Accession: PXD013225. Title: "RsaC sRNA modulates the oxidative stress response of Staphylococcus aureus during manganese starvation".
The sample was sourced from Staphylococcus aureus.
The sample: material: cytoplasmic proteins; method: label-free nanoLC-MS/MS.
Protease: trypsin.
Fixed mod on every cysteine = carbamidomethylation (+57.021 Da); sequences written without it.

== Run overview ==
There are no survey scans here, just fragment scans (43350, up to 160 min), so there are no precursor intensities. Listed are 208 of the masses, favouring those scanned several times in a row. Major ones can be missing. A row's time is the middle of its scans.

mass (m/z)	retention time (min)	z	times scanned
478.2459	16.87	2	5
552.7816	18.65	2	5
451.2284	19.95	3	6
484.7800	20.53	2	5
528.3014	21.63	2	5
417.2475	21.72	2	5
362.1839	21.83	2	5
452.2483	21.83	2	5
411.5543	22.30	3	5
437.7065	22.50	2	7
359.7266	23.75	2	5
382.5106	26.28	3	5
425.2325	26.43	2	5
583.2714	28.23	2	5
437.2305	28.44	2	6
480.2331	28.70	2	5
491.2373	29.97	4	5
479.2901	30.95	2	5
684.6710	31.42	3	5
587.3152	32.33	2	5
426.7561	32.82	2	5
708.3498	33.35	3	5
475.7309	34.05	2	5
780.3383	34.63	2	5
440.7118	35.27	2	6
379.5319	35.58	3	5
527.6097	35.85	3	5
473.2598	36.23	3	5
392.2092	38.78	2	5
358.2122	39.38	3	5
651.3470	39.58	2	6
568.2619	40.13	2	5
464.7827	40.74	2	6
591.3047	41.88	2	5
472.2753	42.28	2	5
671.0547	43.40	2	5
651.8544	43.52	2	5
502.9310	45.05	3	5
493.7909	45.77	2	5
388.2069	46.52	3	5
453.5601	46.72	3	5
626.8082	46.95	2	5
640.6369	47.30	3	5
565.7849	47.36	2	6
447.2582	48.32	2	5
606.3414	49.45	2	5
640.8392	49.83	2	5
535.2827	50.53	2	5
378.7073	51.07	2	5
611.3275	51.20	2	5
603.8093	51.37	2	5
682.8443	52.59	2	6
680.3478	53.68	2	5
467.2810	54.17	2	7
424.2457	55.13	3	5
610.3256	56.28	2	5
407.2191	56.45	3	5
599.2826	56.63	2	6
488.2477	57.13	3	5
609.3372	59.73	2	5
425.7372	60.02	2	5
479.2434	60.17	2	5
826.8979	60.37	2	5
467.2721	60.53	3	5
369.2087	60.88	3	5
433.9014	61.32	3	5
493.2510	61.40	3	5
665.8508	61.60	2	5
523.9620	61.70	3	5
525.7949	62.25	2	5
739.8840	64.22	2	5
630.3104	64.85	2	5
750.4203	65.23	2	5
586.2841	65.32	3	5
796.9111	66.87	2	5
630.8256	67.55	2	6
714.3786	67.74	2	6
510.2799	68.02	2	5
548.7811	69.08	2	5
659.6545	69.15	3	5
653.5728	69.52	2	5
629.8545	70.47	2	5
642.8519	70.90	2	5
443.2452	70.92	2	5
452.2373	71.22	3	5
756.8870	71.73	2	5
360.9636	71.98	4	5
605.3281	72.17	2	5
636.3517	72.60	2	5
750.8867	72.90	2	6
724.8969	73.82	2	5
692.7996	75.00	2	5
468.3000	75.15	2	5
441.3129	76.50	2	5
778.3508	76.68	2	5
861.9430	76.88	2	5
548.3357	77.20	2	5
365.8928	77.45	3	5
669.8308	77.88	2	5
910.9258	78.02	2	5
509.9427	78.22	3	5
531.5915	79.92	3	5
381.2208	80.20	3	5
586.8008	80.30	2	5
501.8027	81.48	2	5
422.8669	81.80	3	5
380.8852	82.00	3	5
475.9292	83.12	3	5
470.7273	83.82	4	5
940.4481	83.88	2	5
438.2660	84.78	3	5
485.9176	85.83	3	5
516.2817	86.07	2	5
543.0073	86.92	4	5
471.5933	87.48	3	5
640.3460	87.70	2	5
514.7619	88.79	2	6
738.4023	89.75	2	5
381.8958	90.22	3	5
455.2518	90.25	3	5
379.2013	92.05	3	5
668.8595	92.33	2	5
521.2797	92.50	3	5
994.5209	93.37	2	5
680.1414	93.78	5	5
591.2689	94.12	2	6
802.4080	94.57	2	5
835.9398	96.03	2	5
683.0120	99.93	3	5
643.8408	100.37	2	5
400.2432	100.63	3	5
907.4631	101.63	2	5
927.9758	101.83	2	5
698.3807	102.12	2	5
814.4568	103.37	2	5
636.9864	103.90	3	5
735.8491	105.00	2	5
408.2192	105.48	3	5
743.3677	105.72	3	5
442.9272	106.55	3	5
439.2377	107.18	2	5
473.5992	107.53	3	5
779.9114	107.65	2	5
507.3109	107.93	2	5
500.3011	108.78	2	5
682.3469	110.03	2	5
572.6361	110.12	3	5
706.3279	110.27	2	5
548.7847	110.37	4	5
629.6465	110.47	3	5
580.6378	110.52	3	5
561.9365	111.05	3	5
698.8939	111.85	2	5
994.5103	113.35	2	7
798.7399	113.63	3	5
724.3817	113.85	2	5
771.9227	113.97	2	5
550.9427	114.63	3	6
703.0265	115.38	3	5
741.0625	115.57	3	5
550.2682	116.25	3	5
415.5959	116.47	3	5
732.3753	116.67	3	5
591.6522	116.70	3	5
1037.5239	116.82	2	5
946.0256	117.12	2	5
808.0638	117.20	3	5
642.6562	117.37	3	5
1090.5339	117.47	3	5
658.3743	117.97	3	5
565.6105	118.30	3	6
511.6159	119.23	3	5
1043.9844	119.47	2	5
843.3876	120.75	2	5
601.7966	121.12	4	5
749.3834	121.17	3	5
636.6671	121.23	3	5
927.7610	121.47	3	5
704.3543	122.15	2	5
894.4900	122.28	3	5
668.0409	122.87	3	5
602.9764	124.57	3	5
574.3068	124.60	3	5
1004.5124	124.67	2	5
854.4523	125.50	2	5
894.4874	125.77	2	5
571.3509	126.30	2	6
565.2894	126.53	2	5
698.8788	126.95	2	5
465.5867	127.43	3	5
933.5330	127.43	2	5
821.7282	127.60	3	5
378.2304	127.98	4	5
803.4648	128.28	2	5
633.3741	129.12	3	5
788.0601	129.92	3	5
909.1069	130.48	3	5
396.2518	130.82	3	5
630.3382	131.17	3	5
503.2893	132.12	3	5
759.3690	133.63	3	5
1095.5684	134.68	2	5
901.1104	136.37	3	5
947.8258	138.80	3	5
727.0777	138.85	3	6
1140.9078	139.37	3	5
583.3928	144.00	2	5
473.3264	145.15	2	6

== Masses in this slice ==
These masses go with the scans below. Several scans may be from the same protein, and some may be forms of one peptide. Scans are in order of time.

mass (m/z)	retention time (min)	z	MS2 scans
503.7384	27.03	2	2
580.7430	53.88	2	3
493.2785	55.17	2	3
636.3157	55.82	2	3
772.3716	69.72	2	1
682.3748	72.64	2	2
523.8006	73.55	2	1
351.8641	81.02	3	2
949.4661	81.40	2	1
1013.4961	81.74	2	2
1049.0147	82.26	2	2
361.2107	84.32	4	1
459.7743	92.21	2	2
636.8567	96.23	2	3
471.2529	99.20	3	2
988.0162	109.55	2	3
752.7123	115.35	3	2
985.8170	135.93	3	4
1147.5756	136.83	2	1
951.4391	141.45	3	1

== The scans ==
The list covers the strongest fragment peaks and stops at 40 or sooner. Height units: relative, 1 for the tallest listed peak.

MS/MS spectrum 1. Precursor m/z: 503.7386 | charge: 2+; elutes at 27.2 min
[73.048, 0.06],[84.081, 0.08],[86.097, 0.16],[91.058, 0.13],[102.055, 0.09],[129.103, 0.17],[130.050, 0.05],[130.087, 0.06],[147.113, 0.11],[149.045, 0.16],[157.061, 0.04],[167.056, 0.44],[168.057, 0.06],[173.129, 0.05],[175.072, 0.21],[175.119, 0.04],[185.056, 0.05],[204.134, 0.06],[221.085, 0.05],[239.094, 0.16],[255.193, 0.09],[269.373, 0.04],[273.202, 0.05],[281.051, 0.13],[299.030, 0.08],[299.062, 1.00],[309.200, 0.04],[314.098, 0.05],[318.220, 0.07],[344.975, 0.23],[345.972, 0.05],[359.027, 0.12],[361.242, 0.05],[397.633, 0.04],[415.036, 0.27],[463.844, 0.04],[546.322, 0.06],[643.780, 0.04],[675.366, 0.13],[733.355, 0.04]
Best candidate: DSEEANTIK
Reliability: 99%
Lower-ranked matches: none in contention
Peak identities: 84.081 [immonium K-NH3]; 86.097 [immonium L/I]; 102.055 [immonium E]; 129.103 [y1-H2O]; 130.087 [y1-NH3]; 147.113 [y1]; 175.072 [a2]; 185.056 [b2-H2O]; 314.098 [b3-H2O]; 361.242 [y3]; 546.322 [y5]; 675.366 [y6]

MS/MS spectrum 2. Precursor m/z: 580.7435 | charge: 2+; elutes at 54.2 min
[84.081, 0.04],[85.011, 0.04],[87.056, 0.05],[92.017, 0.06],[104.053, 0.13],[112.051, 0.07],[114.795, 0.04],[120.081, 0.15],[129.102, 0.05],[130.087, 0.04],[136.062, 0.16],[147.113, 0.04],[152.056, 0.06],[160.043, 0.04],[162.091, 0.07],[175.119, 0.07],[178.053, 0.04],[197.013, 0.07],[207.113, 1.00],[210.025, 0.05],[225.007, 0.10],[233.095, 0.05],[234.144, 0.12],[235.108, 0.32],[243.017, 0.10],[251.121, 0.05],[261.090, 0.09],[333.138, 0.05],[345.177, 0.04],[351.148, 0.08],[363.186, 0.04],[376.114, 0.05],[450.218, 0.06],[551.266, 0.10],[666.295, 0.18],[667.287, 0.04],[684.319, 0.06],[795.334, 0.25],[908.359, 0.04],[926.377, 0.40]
Best candidate: SFMEDTSESK
Reliability: 99%
Lower-ranked matches: none in contention
Peak identities: 84.081 [immonium K-NH3]; 104.053 [immonium M]; 120.081 [immonium F]; 129.102 [y1-H2O]; 130.087 [y1-NH3]; 147.113 [y1]; 207.113 [a2]; 233.095 [ME-CO internal]; 234.144 [y2]; 235.108 [b2]; 261.090 [ME internal]; 345.177 [y3-H2O]; 363.186 [y3]; 376.114 [MED internal]; 450.218 [y4]; 551.266 [y5]; 666.295 [y6]; 795.334 [y7]; 908.359 [y8-H2O]; 926.377 [y8]

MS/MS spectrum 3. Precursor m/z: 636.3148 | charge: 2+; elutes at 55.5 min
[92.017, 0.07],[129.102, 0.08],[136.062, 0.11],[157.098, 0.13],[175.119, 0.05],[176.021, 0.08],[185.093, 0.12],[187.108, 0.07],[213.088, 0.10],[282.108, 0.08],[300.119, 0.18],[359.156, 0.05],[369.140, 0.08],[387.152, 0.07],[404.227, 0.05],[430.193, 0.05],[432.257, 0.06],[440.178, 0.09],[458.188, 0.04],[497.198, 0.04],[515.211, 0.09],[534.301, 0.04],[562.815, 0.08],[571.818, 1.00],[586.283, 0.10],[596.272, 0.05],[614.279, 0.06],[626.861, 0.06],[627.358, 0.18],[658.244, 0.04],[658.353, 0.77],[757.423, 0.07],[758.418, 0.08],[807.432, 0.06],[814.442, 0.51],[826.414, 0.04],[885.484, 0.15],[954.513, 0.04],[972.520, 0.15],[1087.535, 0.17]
Best candidate: SPDSAGVPESVAR
Reliability: 99%
Lower-ranked matches: none in contention
Peak identities: 157.098 [a2]; 175.119 [y1]; 185.093 [b2]; 187.108 [SV internal]; 213.088 [PD internal]; 282.108 [b3-H2O]; 300.119 [b3]; 359.156 [a4]; 369.140 [b4-H2O]; 387.152 [b4]; 430.193 [a5]; 432.257 [y4]; 440.178 [b5-H2O]; 458.188 [b5]; 497.198 [b6-H2O]; 515.211 [b6]; 586.283 [a7]; 596.272 [b7-H2O]; 614.279 [b7]; 658.353 [y6]; 757.423 [y7]; 814.442 [y8]; 885.484 [y9]; 972.520 [y10]; 1087.535 [y11]

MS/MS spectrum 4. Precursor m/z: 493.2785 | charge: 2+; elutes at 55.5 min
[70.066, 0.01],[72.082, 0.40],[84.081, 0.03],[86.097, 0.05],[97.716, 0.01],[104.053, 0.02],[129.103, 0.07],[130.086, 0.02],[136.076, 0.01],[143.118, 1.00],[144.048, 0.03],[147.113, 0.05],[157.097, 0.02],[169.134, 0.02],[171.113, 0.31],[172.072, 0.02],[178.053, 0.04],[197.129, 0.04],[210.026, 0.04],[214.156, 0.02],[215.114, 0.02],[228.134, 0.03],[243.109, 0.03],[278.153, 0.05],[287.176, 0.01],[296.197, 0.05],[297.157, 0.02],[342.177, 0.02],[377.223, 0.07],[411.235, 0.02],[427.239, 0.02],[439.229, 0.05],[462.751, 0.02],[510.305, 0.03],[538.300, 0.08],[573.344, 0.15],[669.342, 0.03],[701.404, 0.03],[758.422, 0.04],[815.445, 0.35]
Best candidate: AVGGGAPVVMK
Reliability: 99%
Lower-ranked matches: none in contention
Peak identities: 70.066 [immonium P]; 72.082 [immonium V]; 84.081 [immonium K-NH3]; 104.053 [immonium M]; 129.103 [y1-H2O]; 130.086 [y1-NH3]; 143.118 [a2]; 147.113 [y1]; 157.097 [VG internal]; 169.134 [PV-CO internal]; 171.113 [b2]; 172.072 [GGG internal]; 197.129 [PV internal]; 228.134 [b3]; 243.109 [GGGA internal]; 278.153 [y2]; 287.176 [y5++]; 296.197 [PVV internal]; 342.177 [b5]; 377.223 [y3]; 427.239 [PVVM internal]; 573.344 [y5]; 701.404 [y7]; 758.422 [y8]; 815.445 [y9]

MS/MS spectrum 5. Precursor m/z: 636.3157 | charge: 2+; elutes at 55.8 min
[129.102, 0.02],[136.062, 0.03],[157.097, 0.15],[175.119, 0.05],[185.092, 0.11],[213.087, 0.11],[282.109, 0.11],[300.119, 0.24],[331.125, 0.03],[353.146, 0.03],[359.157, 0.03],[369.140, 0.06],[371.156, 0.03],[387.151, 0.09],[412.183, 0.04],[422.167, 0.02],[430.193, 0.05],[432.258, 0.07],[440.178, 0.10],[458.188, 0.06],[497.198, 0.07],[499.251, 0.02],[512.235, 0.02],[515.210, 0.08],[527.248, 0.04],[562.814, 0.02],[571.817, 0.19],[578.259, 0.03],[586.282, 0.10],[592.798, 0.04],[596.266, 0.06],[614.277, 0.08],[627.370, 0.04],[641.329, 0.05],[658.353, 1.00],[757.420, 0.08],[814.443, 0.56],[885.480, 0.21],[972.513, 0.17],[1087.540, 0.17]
The same precursor as scan 3 and at about the same time. The peaks in common include scan 3's y1, y4, y6, y7, y8, y9, y10 and y11.
Best candidate: SPDSAGVPESVAR
Reliability: 99%
Lower-ranked matches: none in contention
Peak identities: 157.097 [a2]; 175.119 [y1]; 185.092 [b2]; 213.087 [PD internal]; 282.109 [b3-H2O]; 300.119 [b3]; 331.125 [DSAG internal]; 359.157 [a4]; 369.140 [b4-H2O]; 371.156 [PDSA internal]; 387.151 [b4]; 430.193 [a5]; 432.258 [y4]; 440.178 [b5-H2O]; 458.188 [b5]; 497.198 [b6-H2O]; 515.210 [b6]; 527.248 [PDSAGV internal]; 586.282 [a7]; 592.798 [y12++]; 596.266 [b7-H2O]; 614.277 [b7]; 641.329 [y6-NH3]; 658.353 [y6]; 757.420 [y7]; 814.443 [y8]; 885.480 [y9]; 972.513 [y10]; 1087.540 [y11]

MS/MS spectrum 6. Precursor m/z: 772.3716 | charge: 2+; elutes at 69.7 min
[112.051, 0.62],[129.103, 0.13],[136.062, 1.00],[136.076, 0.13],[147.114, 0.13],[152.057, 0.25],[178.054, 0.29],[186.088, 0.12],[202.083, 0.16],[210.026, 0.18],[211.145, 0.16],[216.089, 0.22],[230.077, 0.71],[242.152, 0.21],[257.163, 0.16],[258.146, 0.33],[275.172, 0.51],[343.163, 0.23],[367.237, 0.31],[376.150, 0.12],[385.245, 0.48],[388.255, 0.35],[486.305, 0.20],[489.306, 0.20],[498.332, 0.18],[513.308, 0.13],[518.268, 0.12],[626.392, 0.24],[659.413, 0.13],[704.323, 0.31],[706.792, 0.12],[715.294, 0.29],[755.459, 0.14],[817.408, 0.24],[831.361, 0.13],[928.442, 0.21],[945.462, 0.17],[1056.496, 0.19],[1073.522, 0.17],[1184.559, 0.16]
Best candidate: DNLQQQLDANEQK
Reliability: 99%
Lower-ranked matches: none in contention
Peak identities: 129.103 [y1-H2O]; 147.114 [y1]; 202.083 [a2]; 230.077 [b2]; 257.163 [y2-H2O]; 258.146 [y2-NH3]; 275.172 [y2]; 343.163 [b3]; 704.323 [y6]; 817.408 [y7]; 928.442 [y8-NH3]; 945.462 [y8]; 1056.496 [y9-NH3]; 1073.522 [y9]; 1184.559 [y10-NH3]

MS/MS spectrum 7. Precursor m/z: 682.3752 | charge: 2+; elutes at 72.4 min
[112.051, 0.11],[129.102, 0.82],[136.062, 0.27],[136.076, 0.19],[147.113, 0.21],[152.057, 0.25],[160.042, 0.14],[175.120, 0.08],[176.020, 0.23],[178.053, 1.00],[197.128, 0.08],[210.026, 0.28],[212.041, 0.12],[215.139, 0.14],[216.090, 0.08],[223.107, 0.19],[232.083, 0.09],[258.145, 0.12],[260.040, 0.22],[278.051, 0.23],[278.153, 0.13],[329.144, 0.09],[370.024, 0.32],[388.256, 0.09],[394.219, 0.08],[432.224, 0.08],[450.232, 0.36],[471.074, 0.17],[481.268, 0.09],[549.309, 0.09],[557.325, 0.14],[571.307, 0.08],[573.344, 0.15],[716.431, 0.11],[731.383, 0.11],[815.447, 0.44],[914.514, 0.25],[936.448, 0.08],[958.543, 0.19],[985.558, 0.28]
Compared with scan 4, the neutral mass is about 378.19 Da heavier. Recurring here: that scan's y1, y2, y5 and y9. Moved by the same mass: scan 4's b2 to 549.309 (b5 here).
Best candidate: SYKAVGGGAPVVMK
Reliability: 99%
Lower-ranked matches: none in contention
Peak identities: 129.102 [y1-H2O]; 136.076 [immonium Y]; 147.113 [y1]; 223.107 [a2]; 278.153 [y2]; 432.224 [b4-H2O]; 450.232 [b4]; 549.309 [b5]; 557.325 [y12++]; 573.344 [y5]; 815.447 [y9]; 914.514 [y10]; 985.558 [y11]

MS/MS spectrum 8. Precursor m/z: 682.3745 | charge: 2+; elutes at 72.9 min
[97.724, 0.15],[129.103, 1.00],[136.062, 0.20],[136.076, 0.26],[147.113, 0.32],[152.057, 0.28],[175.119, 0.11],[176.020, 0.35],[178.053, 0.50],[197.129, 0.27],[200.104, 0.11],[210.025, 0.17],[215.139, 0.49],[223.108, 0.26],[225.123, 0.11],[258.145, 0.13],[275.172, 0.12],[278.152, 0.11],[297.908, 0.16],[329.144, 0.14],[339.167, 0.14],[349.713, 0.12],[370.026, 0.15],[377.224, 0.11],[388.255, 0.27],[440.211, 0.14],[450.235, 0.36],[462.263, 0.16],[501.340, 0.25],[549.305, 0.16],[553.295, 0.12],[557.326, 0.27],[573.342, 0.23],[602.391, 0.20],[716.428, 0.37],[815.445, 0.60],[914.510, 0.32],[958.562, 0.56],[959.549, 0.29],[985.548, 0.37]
Same precursor as scan 7 and at about the same time. The peaks in common include scan 7's b5, y1, y2, y5, y9, y10, y11 and y12++.
Best candidate: SYKAVGGGAPVVMK
Reliability: 99%
Lower-ranked matches: none in contention
Peak identities: 129.103 [y1-H2O]; 136.076 [immonium Y]; 147.113 [y1]; 223.108 [a2]; 278.152 [y2]; 377.224 [y3]; 450.235 [b4]; 549.305 [b5]; 557.326 [y12++]; 573.342 [y5]; 815.445 [y9]; 914.510 [y10]; 985.548 [y11]

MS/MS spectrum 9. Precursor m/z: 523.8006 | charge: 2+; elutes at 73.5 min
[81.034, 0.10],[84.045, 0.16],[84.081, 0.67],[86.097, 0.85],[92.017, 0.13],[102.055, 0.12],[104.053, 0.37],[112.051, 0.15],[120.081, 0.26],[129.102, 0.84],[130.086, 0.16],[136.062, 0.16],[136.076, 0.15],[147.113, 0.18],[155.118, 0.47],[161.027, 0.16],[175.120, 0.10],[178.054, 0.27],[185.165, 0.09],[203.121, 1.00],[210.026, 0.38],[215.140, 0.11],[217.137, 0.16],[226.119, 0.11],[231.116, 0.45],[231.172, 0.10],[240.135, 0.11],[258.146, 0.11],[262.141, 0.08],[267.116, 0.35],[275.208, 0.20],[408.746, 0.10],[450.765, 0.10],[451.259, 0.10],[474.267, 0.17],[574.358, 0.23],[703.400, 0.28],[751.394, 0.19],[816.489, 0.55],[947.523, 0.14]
Best candidate: VMLEGLEKK
Reliability: 99%
Lower-ranked matches: none in contention
Peak identities: 84.045 [immonium E-H2O]; 84.081 [immonium K-NH3]; 86.097 [immonium L/I]; 102.055 [immonium E]; 104.053 [immonium M]; 129.102 [y1-H2O]; 130.086 [y1-NH3]; 147.113 [y1]; 203.121 [a2]; 231.116 [b2]; 240.135 [EK-H2O internal]; 258.146 [EK internal]; 275.208 [y2]; 408.746 [y7++]; 474.267 [y8++]; 574.358 [y5]; 703.400 [y6]; 816.489 [y7]; 947.523 [y8]

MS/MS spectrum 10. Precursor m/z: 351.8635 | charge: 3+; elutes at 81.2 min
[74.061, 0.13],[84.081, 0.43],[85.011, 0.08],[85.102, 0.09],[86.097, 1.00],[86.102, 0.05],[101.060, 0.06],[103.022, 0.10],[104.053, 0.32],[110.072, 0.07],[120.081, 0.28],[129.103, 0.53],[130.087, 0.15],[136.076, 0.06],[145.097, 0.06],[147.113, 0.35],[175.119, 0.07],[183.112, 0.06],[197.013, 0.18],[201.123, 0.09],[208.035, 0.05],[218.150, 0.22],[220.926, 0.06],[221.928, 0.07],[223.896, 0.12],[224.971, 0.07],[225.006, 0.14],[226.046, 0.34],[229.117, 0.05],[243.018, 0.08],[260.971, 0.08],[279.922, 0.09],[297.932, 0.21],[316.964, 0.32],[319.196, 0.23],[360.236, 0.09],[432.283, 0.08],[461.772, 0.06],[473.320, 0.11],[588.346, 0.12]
Best candidate: MKFTNLTAK
Reliability: 99%
Lower-ranked matches: none in contention
Peak identities: 74.061 [y1++]; 84.081 [immonium K-NH3]; 86.097 [immonium L/I]; 104.053 [immonium M]; 120.081 [immonium F]; 129.103 [y1-H2O]; 130.087 [y1-NH3]; 147.113 [y1]; 201.123 [y2-NH3]; 218.150 [y2]; 319.196 [y3]; 432.283 [y4]; 461.772 [y8++]

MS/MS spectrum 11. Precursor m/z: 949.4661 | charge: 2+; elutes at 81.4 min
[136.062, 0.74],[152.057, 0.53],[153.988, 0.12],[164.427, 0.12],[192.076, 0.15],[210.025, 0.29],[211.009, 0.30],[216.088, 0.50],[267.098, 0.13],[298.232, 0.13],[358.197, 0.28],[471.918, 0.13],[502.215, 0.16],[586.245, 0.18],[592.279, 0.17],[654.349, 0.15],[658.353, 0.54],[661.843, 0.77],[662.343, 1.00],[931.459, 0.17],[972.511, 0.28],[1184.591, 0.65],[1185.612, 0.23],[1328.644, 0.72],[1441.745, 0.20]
Best candidate: SGPSQLGSPDSAGVPESVAR
Reliability: 90%
Lower-ranked matches: none in contention
Peak identities: 658.353 [y6]; 972.511 [y10]; 1184.591 [y12]; 1328.644 [y14]

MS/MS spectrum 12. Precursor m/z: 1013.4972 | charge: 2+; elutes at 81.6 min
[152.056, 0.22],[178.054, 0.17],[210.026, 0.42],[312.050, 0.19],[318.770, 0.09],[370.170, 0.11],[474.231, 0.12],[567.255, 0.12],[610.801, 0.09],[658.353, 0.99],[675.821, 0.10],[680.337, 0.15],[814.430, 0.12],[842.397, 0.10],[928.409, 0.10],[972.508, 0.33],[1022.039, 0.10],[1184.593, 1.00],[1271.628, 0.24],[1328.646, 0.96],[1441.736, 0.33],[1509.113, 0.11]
Relative to scan 11, the neutral mass is about 128.06 Da heavier. The peaks in common include that scan's y6, y10, y12 and y14.
Best candidate: AGSGPSQLGSPDSAGVPESVAR
Reliability: 90%
Lower-ranked matches: none in contention
Peak identities: 370.170 [b5]; 567.255 [b7-H2O]; 658.353 [y6]; 680.337 [b8-H2O]; 814.430 [y8]; 842.397 [b10]; 972.508 [y10]; 1184.593 [y12]; 1271.628 [y13]; 1328.646 [y14]; 1441.736 [y15]

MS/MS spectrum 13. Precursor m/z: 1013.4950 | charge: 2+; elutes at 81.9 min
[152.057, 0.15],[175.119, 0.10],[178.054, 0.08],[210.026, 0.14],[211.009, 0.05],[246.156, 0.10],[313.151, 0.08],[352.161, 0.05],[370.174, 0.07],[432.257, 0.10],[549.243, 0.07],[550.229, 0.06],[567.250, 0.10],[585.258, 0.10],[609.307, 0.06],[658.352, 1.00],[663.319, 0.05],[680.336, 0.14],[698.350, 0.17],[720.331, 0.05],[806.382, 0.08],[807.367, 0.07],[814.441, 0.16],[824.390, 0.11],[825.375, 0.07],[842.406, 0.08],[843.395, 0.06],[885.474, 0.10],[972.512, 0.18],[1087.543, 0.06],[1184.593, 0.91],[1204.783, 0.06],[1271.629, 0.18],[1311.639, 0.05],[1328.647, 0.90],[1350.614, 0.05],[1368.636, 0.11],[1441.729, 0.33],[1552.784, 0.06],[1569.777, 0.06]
Same precursor as scan 12 and at about the same time. Recurring here: scan 12's b10, y6, y8, y10, y12, y13, y14 and y15.
Best candidate: AGSGPSQLGSPDSAGVPESVAR
Reliability: 99%
Lower-ranked matches: none in contention
Peak identities: 175.119 [y1]; 246.156 [y2]; 313.151 [PSQ internal]; 352.161 [b5-H2O]; 370.174 [b5]; 432.257 [y4]; 567.250 [b7-H2O]; 585.258 [b7]; 658.352 [y6]; 680.336 [b8-H2O]; 698.350 [b8]; 814.441 [y8]; 824.390 [b10-H2O]; 825.375 [b10-NH3]; 842.406 [b10]; 885.474 [y9]; 972.512 [y10]; 1087.543 [y11]; 1184.593 [y12]; 1271.629 [y13]; 1311.639 [y14-NH3]; 1328.647 [y14]; 1350.614 [b16-H2O]; 1368.636 [b16]; 1441.729 [y15]; 1552.784 [y16-NH3]; 1569.777 [y16]

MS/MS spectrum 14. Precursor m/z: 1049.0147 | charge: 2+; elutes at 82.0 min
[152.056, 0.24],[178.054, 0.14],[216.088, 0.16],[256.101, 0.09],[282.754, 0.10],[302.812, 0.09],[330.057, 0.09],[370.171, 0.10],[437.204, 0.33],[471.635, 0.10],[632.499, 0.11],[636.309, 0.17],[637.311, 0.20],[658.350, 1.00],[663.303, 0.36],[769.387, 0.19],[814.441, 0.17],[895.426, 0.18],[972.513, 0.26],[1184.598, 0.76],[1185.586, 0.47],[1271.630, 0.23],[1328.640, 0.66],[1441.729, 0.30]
Compared with scan 12, the neutral mass is about 71.03 Da heavier. Recurring here: that scan's y6, y8, y10, y12, y13, y14 and y15.
Best candidate: AAGSGPSQLGSPDSAGVPESVAR
Reliability: 90%
Lower-ranked matches: none in contention
Peak identities: 370.171 [GPSQ internal]; 636.309 [y13++]; 658.350 [y6]; 769.387 [b9]; 814.441 [y8]; 895.426 [b11-H2O]; 972.513 [y10]; 1184.598 [y12]; 1271.630 [y13]; 1328.640 [y14]; 1441.729 [y15]

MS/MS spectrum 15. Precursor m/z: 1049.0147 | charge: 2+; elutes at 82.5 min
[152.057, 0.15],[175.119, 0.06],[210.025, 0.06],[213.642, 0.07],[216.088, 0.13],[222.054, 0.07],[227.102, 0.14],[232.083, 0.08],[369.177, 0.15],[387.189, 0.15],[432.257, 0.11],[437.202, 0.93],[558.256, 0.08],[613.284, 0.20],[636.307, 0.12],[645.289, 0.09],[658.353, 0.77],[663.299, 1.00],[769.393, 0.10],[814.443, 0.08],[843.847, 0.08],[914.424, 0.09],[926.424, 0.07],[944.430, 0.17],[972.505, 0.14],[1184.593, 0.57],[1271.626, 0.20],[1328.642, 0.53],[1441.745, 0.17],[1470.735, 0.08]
Same precursor as scan 14. Shared peaks include scan 14's y6, y8, y10, y12, y13, y13++, y14 and y15.
Best candidate: AAGSGPSQLGSPDSAGVPESVAR
Reliability: 90%
Lower-ranked matches: none in contention
Peak identities: 175.119 [y1]; 227.102 [PE internal]; 387.189 [ESVA internal]; 432.257 [y4]; 636.307 [y13++]; 658.353 [y6]; 769.393 [b9]; 814.443 [y8]; 972.505 [y10]; 1184.593 [y12]; 1271.626 [y13]; 1328.642 [y14]; 1441.745 [y15]

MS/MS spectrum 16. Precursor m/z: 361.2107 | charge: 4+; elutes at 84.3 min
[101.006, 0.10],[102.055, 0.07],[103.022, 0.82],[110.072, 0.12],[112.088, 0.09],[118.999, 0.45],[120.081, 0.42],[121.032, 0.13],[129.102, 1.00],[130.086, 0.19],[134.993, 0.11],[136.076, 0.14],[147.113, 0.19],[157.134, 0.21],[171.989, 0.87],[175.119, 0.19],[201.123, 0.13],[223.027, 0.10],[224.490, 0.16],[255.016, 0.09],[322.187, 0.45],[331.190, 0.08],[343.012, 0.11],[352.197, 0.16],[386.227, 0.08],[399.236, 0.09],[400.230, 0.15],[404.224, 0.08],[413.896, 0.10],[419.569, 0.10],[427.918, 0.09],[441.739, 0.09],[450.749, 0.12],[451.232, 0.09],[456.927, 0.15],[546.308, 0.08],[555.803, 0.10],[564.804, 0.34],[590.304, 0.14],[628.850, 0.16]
Best candidate: ALKDIEKRPENK isolated at M+1
Reliability: 90%
Lower-ranked matches: none in contention
Peak identities: 102.055 [immonium E]; 112.088 [immonium R-NH3]; 129.102 [y1-H2O]; 130.086 [y1-NH3]; 147.113 [y1]; 157.134 [a2]; 386.227 [y6++]; 419.569 [y10+++]; 441.739 [y7-H2O++]; 450.749 [y7++]; 555.803 [y9-H2O++]; 564.804 [y9++]; 628.850 [y10++]

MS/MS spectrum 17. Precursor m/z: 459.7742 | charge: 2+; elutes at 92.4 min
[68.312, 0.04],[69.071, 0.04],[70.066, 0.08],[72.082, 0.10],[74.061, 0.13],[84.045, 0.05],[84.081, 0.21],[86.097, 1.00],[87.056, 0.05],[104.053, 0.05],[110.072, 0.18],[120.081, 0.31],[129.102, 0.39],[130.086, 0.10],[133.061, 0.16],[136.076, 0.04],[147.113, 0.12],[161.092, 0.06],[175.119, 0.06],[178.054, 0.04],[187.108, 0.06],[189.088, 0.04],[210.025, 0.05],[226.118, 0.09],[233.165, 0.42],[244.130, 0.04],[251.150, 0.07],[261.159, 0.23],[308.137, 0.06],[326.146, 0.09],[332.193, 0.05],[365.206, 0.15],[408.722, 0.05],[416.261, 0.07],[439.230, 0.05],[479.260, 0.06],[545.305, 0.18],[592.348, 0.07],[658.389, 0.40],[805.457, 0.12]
Best candidate: IFIEQIR
Reliability: 98%
Lower-ranked matches: none in contention
Peak identities: 84.045 [immonium E-H2O]; 86.097 [immonium L/I]; 120.081 [immonium F]; 175.119 [y1]; 233.165 [a2]; 261.159 [b2]; 416.261 [y3]; 545.305 [y4]; 658.389 [y5]; 805.457 [y6]

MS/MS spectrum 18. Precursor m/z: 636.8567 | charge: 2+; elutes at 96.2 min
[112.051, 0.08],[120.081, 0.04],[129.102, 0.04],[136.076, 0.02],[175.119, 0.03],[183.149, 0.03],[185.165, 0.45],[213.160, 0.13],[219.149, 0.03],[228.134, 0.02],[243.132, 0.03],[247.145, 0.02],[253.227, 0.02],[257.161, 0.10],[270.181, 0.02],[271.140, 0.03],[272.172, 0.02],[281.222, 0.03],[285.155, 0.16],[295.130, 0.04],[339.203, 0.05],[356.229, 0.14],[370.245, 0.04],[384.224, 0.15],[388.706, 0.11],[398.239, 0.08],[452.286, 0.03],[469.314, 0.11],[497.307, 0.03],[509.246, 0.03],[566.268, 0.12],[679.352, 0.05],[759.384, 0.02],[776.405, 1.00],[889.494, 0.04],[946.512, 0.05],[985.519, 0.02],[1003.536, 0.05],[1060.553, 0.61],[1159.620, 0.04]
Best candidate: IVGGGLPIGGYGGR
Reliability: 99%
Lower-ranked matches: none in contention
Peak identities: 136.076 [immonium Y]; 175.119 [y1]; 185.165 [a2]; 213.160 [b2]; 228.134 [GGL internal]; 270.181 [b3]; 271.140 [VGGG internal]; 285.155 [GGGL internal]; 356.229 [a5]; 384.224 [b5]; 388.706 [y8++]; 469.314 [a6]; 497.307 [b6]; 509.246 [y5]; 566.268 [y6]; 679.352 [y7]; 759.384 [y8-NH3]; 776.405 [y8]; 889.494 [y9]; 946.512 [y10]; 1003.536 [y11]; 1060.553 [y12]; 1159.620 [y13]

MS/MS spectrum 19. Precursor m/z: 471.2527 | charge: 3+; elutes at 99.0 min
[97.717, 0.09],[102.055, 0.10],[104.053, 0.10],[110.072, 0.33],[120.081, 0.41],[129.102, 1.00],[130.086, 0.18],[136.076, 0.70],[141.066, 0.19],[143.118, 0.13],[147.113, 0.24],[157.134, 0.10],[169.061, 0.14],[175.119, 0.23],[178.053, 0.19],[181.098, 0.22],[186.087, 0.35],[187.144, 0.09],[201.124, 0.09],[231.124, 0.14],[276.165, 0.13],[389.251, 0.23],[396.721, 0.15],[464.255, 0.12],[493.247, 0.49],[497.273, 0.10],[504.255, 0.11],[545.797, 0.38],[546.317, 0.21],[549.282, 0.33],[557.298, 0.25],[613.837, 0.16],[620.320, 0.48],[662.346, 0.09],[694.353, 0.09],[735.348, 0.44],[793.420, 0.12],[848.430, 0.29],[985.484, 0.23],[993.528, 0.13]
Best candidate: ANIKHLDACITR
Reliability: 99%
Lower-ranked matches: none in contention
Peak identities: 110.072 [immonium H]; 169.061 [b2-NH3]; 175.119 [y1]; 186.087 [b2]; 276.165 [y2]; 389.251 [y3]; 396.721 [b7++]; 493.247 [y8++]; 546.317 [b5-H2O]; 549.282 [y4]; 557.298 [y9++]; 613.837 [y10++]; 620.320 [y5]; 662.346 [y11-NH3++]; 735.348 [y6]; 848.430 [y7]; 985.484 [y8]

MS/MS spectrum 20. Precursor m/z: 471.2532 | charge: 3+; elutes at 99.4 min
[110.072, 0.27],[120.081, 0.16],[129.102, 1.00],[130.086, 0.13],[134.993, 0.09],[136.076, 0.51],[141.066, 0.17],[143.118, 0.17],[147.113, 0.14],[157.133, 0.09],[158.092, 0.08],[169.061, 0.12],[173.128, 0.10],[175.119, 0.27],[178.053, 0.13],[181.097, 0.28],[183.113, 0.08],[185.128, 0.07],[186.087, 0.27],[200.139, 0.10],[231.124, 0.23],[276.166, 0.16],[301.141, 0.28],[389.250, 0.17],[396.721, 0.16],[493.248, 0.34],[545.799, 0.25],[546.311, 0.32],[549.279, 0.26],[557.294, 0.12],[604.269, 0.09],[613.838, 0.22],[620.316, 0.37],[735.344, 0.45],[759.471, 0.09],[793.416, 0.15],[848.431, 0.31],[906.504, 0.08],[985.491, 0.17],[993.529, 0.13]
Same precursor as scan 19 and at about the same time. Shared peaks include that scan's y4, y5, y6, y7, y8, y8++, y9++ and y10++.
Best candidate: ANIKHLDACITR
Reliability: 99%
Lower-ranked matches: none in contention
Peak identities: 110.072 [immonium H]; 158.092 [a2]; 169.061 [b2-NH3]; 175.119 [y1]; 186.087 [b2]; 276.166 [y2]; 389.250 [y3]; 396.721 [b7++]; 493.248 [y8++]; 546.311 [b5-H2O]; 549.279 [y4]; 557.294 [y9++]; 613.838 [y10++]; 620.316 [y5]; 735.344 [y6]; 848.431 [y7]; 985.491 [y8]

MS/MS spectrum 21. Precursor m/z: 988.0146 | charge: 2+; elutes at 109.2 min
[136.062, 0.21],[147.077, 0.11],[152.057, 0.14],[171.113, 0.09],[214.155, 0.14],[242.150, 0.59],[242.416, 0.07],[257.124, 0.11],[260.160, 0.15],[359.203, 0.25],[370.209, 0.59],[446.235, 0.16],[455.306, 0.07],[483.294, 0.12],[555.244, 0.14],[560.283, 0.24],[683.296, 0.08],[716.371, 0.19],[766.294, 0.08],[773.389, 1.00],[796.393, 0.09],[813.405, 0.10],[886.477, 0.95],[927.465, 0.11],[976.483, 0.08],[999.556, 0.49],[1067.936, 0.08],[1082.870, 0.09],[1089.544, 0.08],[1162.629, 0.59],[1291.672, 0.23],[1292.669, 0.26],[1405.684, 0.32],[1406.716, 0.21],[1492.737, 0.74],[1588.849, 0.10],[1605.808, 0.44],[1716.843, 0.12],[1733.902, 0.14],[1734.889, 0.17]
Best candidate: LQQLSNEYILGGVNSPSR
Reliability: 99%
Lower-ranked matches: none in contention
Peak identities: 171.113 [LG internal]; 214.155 [a2]; 242.150 [b2]; 257.124 [QQ internal]; 359.203 [y3]; 370.209 [b3]; 446.235 [y4]; 483.294 [b4]; 560.283 [y5]; 716.371 [y7]; 773.389 [y8]; 796.393 [b7-NH3]; 813.405 [b7]; 886.477 [y9]; 976.483 [b8]; 999.556 [y10]; 1089.544 [b9]; 1162.629 [y11]; 1291.672 [y12]; 1292.669 [y12 13C]; 1405.684 [y13]; 1492.737 [y14]; 1605.808 [y15]; 1716.843 [y16-NH3]; 1733.902 [y16]

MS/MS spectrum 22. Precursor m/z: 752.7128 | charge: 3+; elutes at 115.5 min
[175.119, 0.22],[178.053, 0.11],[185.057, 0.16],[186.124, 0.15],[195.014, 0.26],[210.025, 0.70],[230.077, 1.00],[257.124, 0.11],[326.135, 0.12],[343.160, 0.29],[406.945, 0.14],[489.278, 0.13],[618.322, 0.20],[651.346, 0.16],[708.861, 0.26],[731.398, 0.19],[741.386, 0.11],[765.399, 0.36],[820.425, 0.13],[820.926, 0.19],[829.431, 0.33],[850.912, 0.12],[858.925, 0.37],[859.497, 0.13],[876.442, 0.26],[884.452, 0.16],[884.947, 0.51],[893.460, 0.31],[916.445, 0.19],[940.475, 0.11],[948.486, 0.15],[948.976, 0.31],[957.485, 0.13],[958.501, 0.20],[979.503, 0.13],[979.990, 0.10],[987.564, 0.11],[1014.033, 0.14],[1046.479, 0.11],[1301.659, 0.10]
Compared with scan 6, the neutral mass is about 712.39 Da heavier. The peaks in common include that scan's b2 and b3. Shifted by that mass: scan 6's y1 to 859.497 (y7 here), y2 to 987.564 (y8 here).
Best candidate: DNLQQQLDANEQKIEEGKR
Reliability: 99%
Lower-ranked matches: none in contention
Peak identities: 175.119 [y1]; 186.124 [GK internal]; 230.077 [b2]; 257.124 [QQ internal]; 326.135 [b3-NH3]; 343.160 [b3]; 489.278 [y4]; 618.322 [y5]; 651.346 [y11++]; 708.861 [y12++]; 731.398 [y6]; 765.399 [y13++]; 820.425 [y14-H2O++]; 820.926 [y14-NH3++]; 829.431 [y14++]; 859.497 [y7]; 884.452 [y15-H2O++]; 884.947 [y15-NH3++]; 893.460 [y15++]; 948.486 [y16-H2O++]; 948.976 [y16-NH3++]; 957.485 [y16++]; 987.564 [y8]; 1014.033 [y17++]; 1301.659 [y11]

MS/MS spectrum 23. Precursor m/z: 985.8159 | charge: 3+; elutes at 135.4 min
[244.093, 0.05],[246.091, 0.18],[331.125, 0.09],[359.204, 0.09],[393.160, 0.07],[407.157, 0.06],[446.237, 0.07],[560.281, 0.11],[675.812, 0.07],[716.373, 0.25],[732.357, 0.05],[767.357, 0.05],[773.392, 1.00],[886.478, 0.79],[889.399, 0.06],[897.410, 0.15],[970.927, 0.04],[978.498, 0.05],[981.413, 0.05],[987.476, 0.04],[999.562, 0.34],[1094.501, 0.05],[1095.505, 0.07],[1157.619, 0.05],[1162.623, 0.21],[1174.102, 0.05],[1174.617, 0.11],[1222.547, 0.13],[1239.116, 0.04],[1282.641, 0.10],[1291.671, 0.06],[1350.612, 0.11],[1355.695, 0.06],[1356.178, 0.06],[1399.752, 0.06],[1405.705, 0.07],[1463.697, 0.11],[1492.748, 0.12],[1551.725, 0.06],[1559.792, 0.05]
Against scan 21, the neutral mass is about 980.41 Da heavier. Shared peaks include that scan's y7, y8, y9, y10, y11, y12, y13 and y14. Moved by the same mass: that scan's b2 to 1222.547 (b10 here), b3 to 1350.612 (b11 here), b4 to 1463.697 (b12 here).
Best candidate: MNFSESERLQQLSNEYILGGVNSPSR
Reliability: 99%
Lower-ranked matches: none in contention
Peak identities: 244.093 [NE internal]; 246.091 [b2]; 331.125 [SNE internal]; 359.204 [y3]; 393.160 [b3]; 407.157 [NEY internal]; 446.237 [y4]; 560.281 [y5]; 675.812 [b11++]; 716.373 [y7]; 732.357 [b12++]; 767.357 [b13-NH3++]; 773.392 [y8]; 886.478 [y9]; 897.410 [b15++]; 981.413 [b8]; 999.562 [y10]; 1094.501 [b9]; 1162.623 [y11]; 1174.102 [y21++]; 1222.547 [b10]; 1291.671 [y12]; 1350.612 [b11]; 1355.695 [y24++]; 1405.705 [y13]; 1463.697 [b12]; 1492.748 [y14]

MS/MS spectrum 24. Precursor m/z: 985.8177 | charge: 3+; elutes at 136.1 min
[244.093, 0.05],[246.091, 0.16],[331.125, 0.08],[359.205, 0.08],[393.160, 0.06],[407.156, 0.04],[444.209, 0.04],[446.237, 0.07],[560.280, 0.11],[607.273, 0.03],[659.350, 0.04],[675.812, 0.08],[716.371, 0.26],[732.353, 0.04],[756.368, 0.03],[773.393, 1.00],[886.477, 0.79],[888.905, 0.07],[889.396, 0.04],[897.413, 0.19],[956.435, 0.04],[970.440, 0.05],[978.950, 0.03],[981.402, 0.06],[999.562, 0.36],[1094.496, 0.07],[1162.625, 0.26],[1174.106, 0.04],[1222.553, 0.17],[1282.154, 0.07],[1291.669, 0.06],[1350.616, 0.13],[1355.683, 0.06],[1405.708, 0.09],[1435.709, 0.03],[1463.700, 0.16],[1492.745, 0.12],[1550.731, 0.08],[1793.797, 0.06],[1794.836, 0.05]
Same precursor as scan 23. The peaks in common include scan 23's y9, y10, y11, y12, y13, y14, y21++ and y24++.
Best candidate: MNFSESERLQQLSNEYILGGVNSPSR
Reliability: 99%
Lower-ranked matches: none in contention
Peak identities: 244.093 [NE internal]; 246.091 [b2]; 331.125 [SNE internal]; 359.205 [y3]; 393.160 [b3]; 407.156 [NEY internal]; 444.209 [LSNE internal]; 446.237 [y4]; 560.280 [y5]; 659.350 [y6]; 675.812 [b11++]; 716.371 [y7]; 732.353 [b12++]; 756.368 [y8-NH3]; 773.393 [y8]; 886.477 [y9]; 888.905 [b15-NH3++]; 897.413 [b15++]; 970.440 [b16-NH3++]; 978.950 [b16++]; 999.562 [y10]; 1094.496 [b9]; 1162.625 [y11]; 1174.106 [y21++]; 1222.553 [b10]; 1282.154 [y23++]; 1291.669 [y12]; 1350.616 [b11]; 1355.683 [y24++]; 1405.708 [y13]; 1435.709 [a12]; 1463.700 [b12]; 1492.745 [y14]; 1550.731 [b13]

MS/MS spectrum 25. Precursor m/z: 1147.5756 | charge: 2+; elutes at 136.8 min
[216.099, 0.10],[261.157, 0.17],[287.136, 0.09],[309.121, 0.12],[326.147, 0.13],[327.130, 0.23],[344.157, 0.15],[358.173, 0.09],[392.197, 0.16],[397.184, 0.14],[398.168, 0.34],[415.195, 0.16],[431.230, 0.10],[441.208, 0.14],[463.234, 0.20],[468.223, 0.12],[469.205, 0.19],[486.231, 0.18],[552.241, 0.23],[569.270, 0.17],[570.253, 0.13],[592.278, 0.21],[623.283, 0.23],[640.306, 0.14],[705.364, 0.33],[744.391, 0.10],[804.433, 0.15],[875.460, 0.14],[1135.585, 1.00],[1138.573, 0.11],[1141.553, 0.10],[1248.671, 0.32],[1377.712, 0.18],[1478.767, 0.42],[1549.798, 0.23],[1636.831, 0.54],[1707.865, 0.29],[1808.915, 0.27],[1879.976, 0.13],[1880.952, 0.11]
Best candidate: QSQAATASATELPYAVLEAMGGK
Reliability: 99%
Lower-ranked matches: none in contention
Peak identities: 216.099 [b2]; 261.157 [y3]; 287.136 [SQA internal]; 326.147 [b3-H2O]; 327.130 [b3-NH3]; 344.157 [b3]; 358.173 [SQAA internal]; 392.197 [y4]; 397.184 [b4-H2O]; 398.168 [b4-NH3]; 415.195 [b4]; 431.230 [PYAV internal]; 463.234 [y5]; 468.223 [b5-H2O]; 469.205 [b5-NH3]; 486.231 [b5]; 569.270 [b6-H2O]; 570.253 [b6-NH3]; 592.278 [y6]; 640.306 [b7-H2O]; 705.364 [y7]; 804.433 [y8]; 875.460 [y9]; 1135.585 [y11]; 1138.573 [p-H2O++]; 1141.553 [b12-H2O]; 1248.671 [y12]; 1377.712 [y13]; 1478.767 [y14]; 1549.798 [y15]; 1636.831 [y16]; 1707.865 [y17]; 1808.915 [y18]

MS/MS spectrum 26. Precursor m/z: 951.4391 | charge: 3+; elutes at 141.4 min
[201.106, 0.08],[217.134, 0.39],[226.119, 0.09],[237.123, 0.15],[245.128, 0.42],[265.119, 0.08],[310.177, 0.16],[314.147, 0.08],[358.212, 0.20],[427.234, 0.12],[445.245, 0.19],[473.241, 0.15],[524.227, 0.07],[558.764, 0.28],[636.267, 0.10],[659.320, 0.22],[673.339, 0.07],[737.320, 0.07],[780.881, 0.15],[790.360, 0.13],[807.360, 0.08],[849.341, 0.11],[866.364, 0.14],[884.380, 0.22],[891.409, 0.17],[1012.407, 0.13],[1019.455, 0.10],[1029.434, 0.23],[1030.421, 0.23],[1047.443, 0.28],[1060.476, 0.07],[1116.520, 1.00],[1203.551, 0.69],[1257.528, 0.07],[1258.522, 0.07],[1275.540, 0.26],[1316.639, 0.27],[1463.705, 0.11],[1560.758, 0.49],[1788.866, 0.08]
Best candidate: no confident match

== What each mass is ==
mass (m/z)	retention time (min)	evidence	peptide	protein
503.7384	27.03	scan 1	DSEEANTIK	ypjD
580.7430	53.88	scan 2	SFMEDTSESK	femA
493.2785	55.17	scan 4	AVGGGAPVVMK	hemL2
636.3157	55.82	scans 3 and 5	SPDSAGVPESVAR	hemL2
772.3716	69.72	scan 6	DNLQQQLDANEQK	femA
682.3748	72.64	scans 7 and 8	SYKAVGGGAPVVMK	hemL2
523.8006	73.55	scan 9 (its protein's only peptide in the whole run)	VMLEGLEKK	Amidohydrolase (A0A641A7E0) (rests on one peptide)
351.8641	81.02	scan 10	MKFTNLTAK	femA
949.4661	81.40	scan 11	SGPSQLGSPDSAGVPESVAR	hemL2
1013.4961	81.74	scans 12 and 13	AGSGPSQLGSPDSAGVPESVAR	hemL2
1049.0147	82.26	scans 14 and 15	AAGSGPSQLGSPDSAGVPESVAR	hemL2
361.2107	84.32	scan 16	ALKDIEKRPENK isolated at M+1	femA
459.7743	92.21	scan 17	IFIEQIR	ptsG
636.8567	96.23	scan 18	IVGGGLPIGGYGGR	hemL2
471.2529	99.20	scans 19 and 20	ANIKHLDACITR	ptsG
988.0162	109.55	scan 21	LQQLSNEYILGGVNSPSR	hemL2
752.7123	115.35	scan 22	DNLQQQLDANEQKIEEGKR	femA
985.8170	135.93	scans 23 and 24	MNFSESERLQQLSNEYILGGVNSPSR	hemL2
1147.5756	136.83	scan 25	QSQAATASATELPYAVLEAMGGK	a variant or close relative of ptsG
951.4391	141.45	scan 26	unknown	-

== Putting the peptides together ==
- Scans 2, 6, 10, 16 and 22: 5 peptides of Aminoacyltransferase FemA (femA, P0A0A5). These scans cover residues 1-9, 206-215, 266-277 and 284-302 of its 420 residues.
- Scans 3, 4, 5, 7, 8, 11, 12, 13, 14, 15, 18, 21, 23 and 24: 9 peptides of Glutamate-1-semialdehyde 2,1-aminomutase 2 (hemL2, Q99T15). These scans cover residues 1-40, 155-177 and 269-282 of its 429 residues.
- Scans 17, 19, 20 and 25: 3 peptides of PTS system glucose-specific EIICBA component (ptsG, Q99X32) or of its close relatives.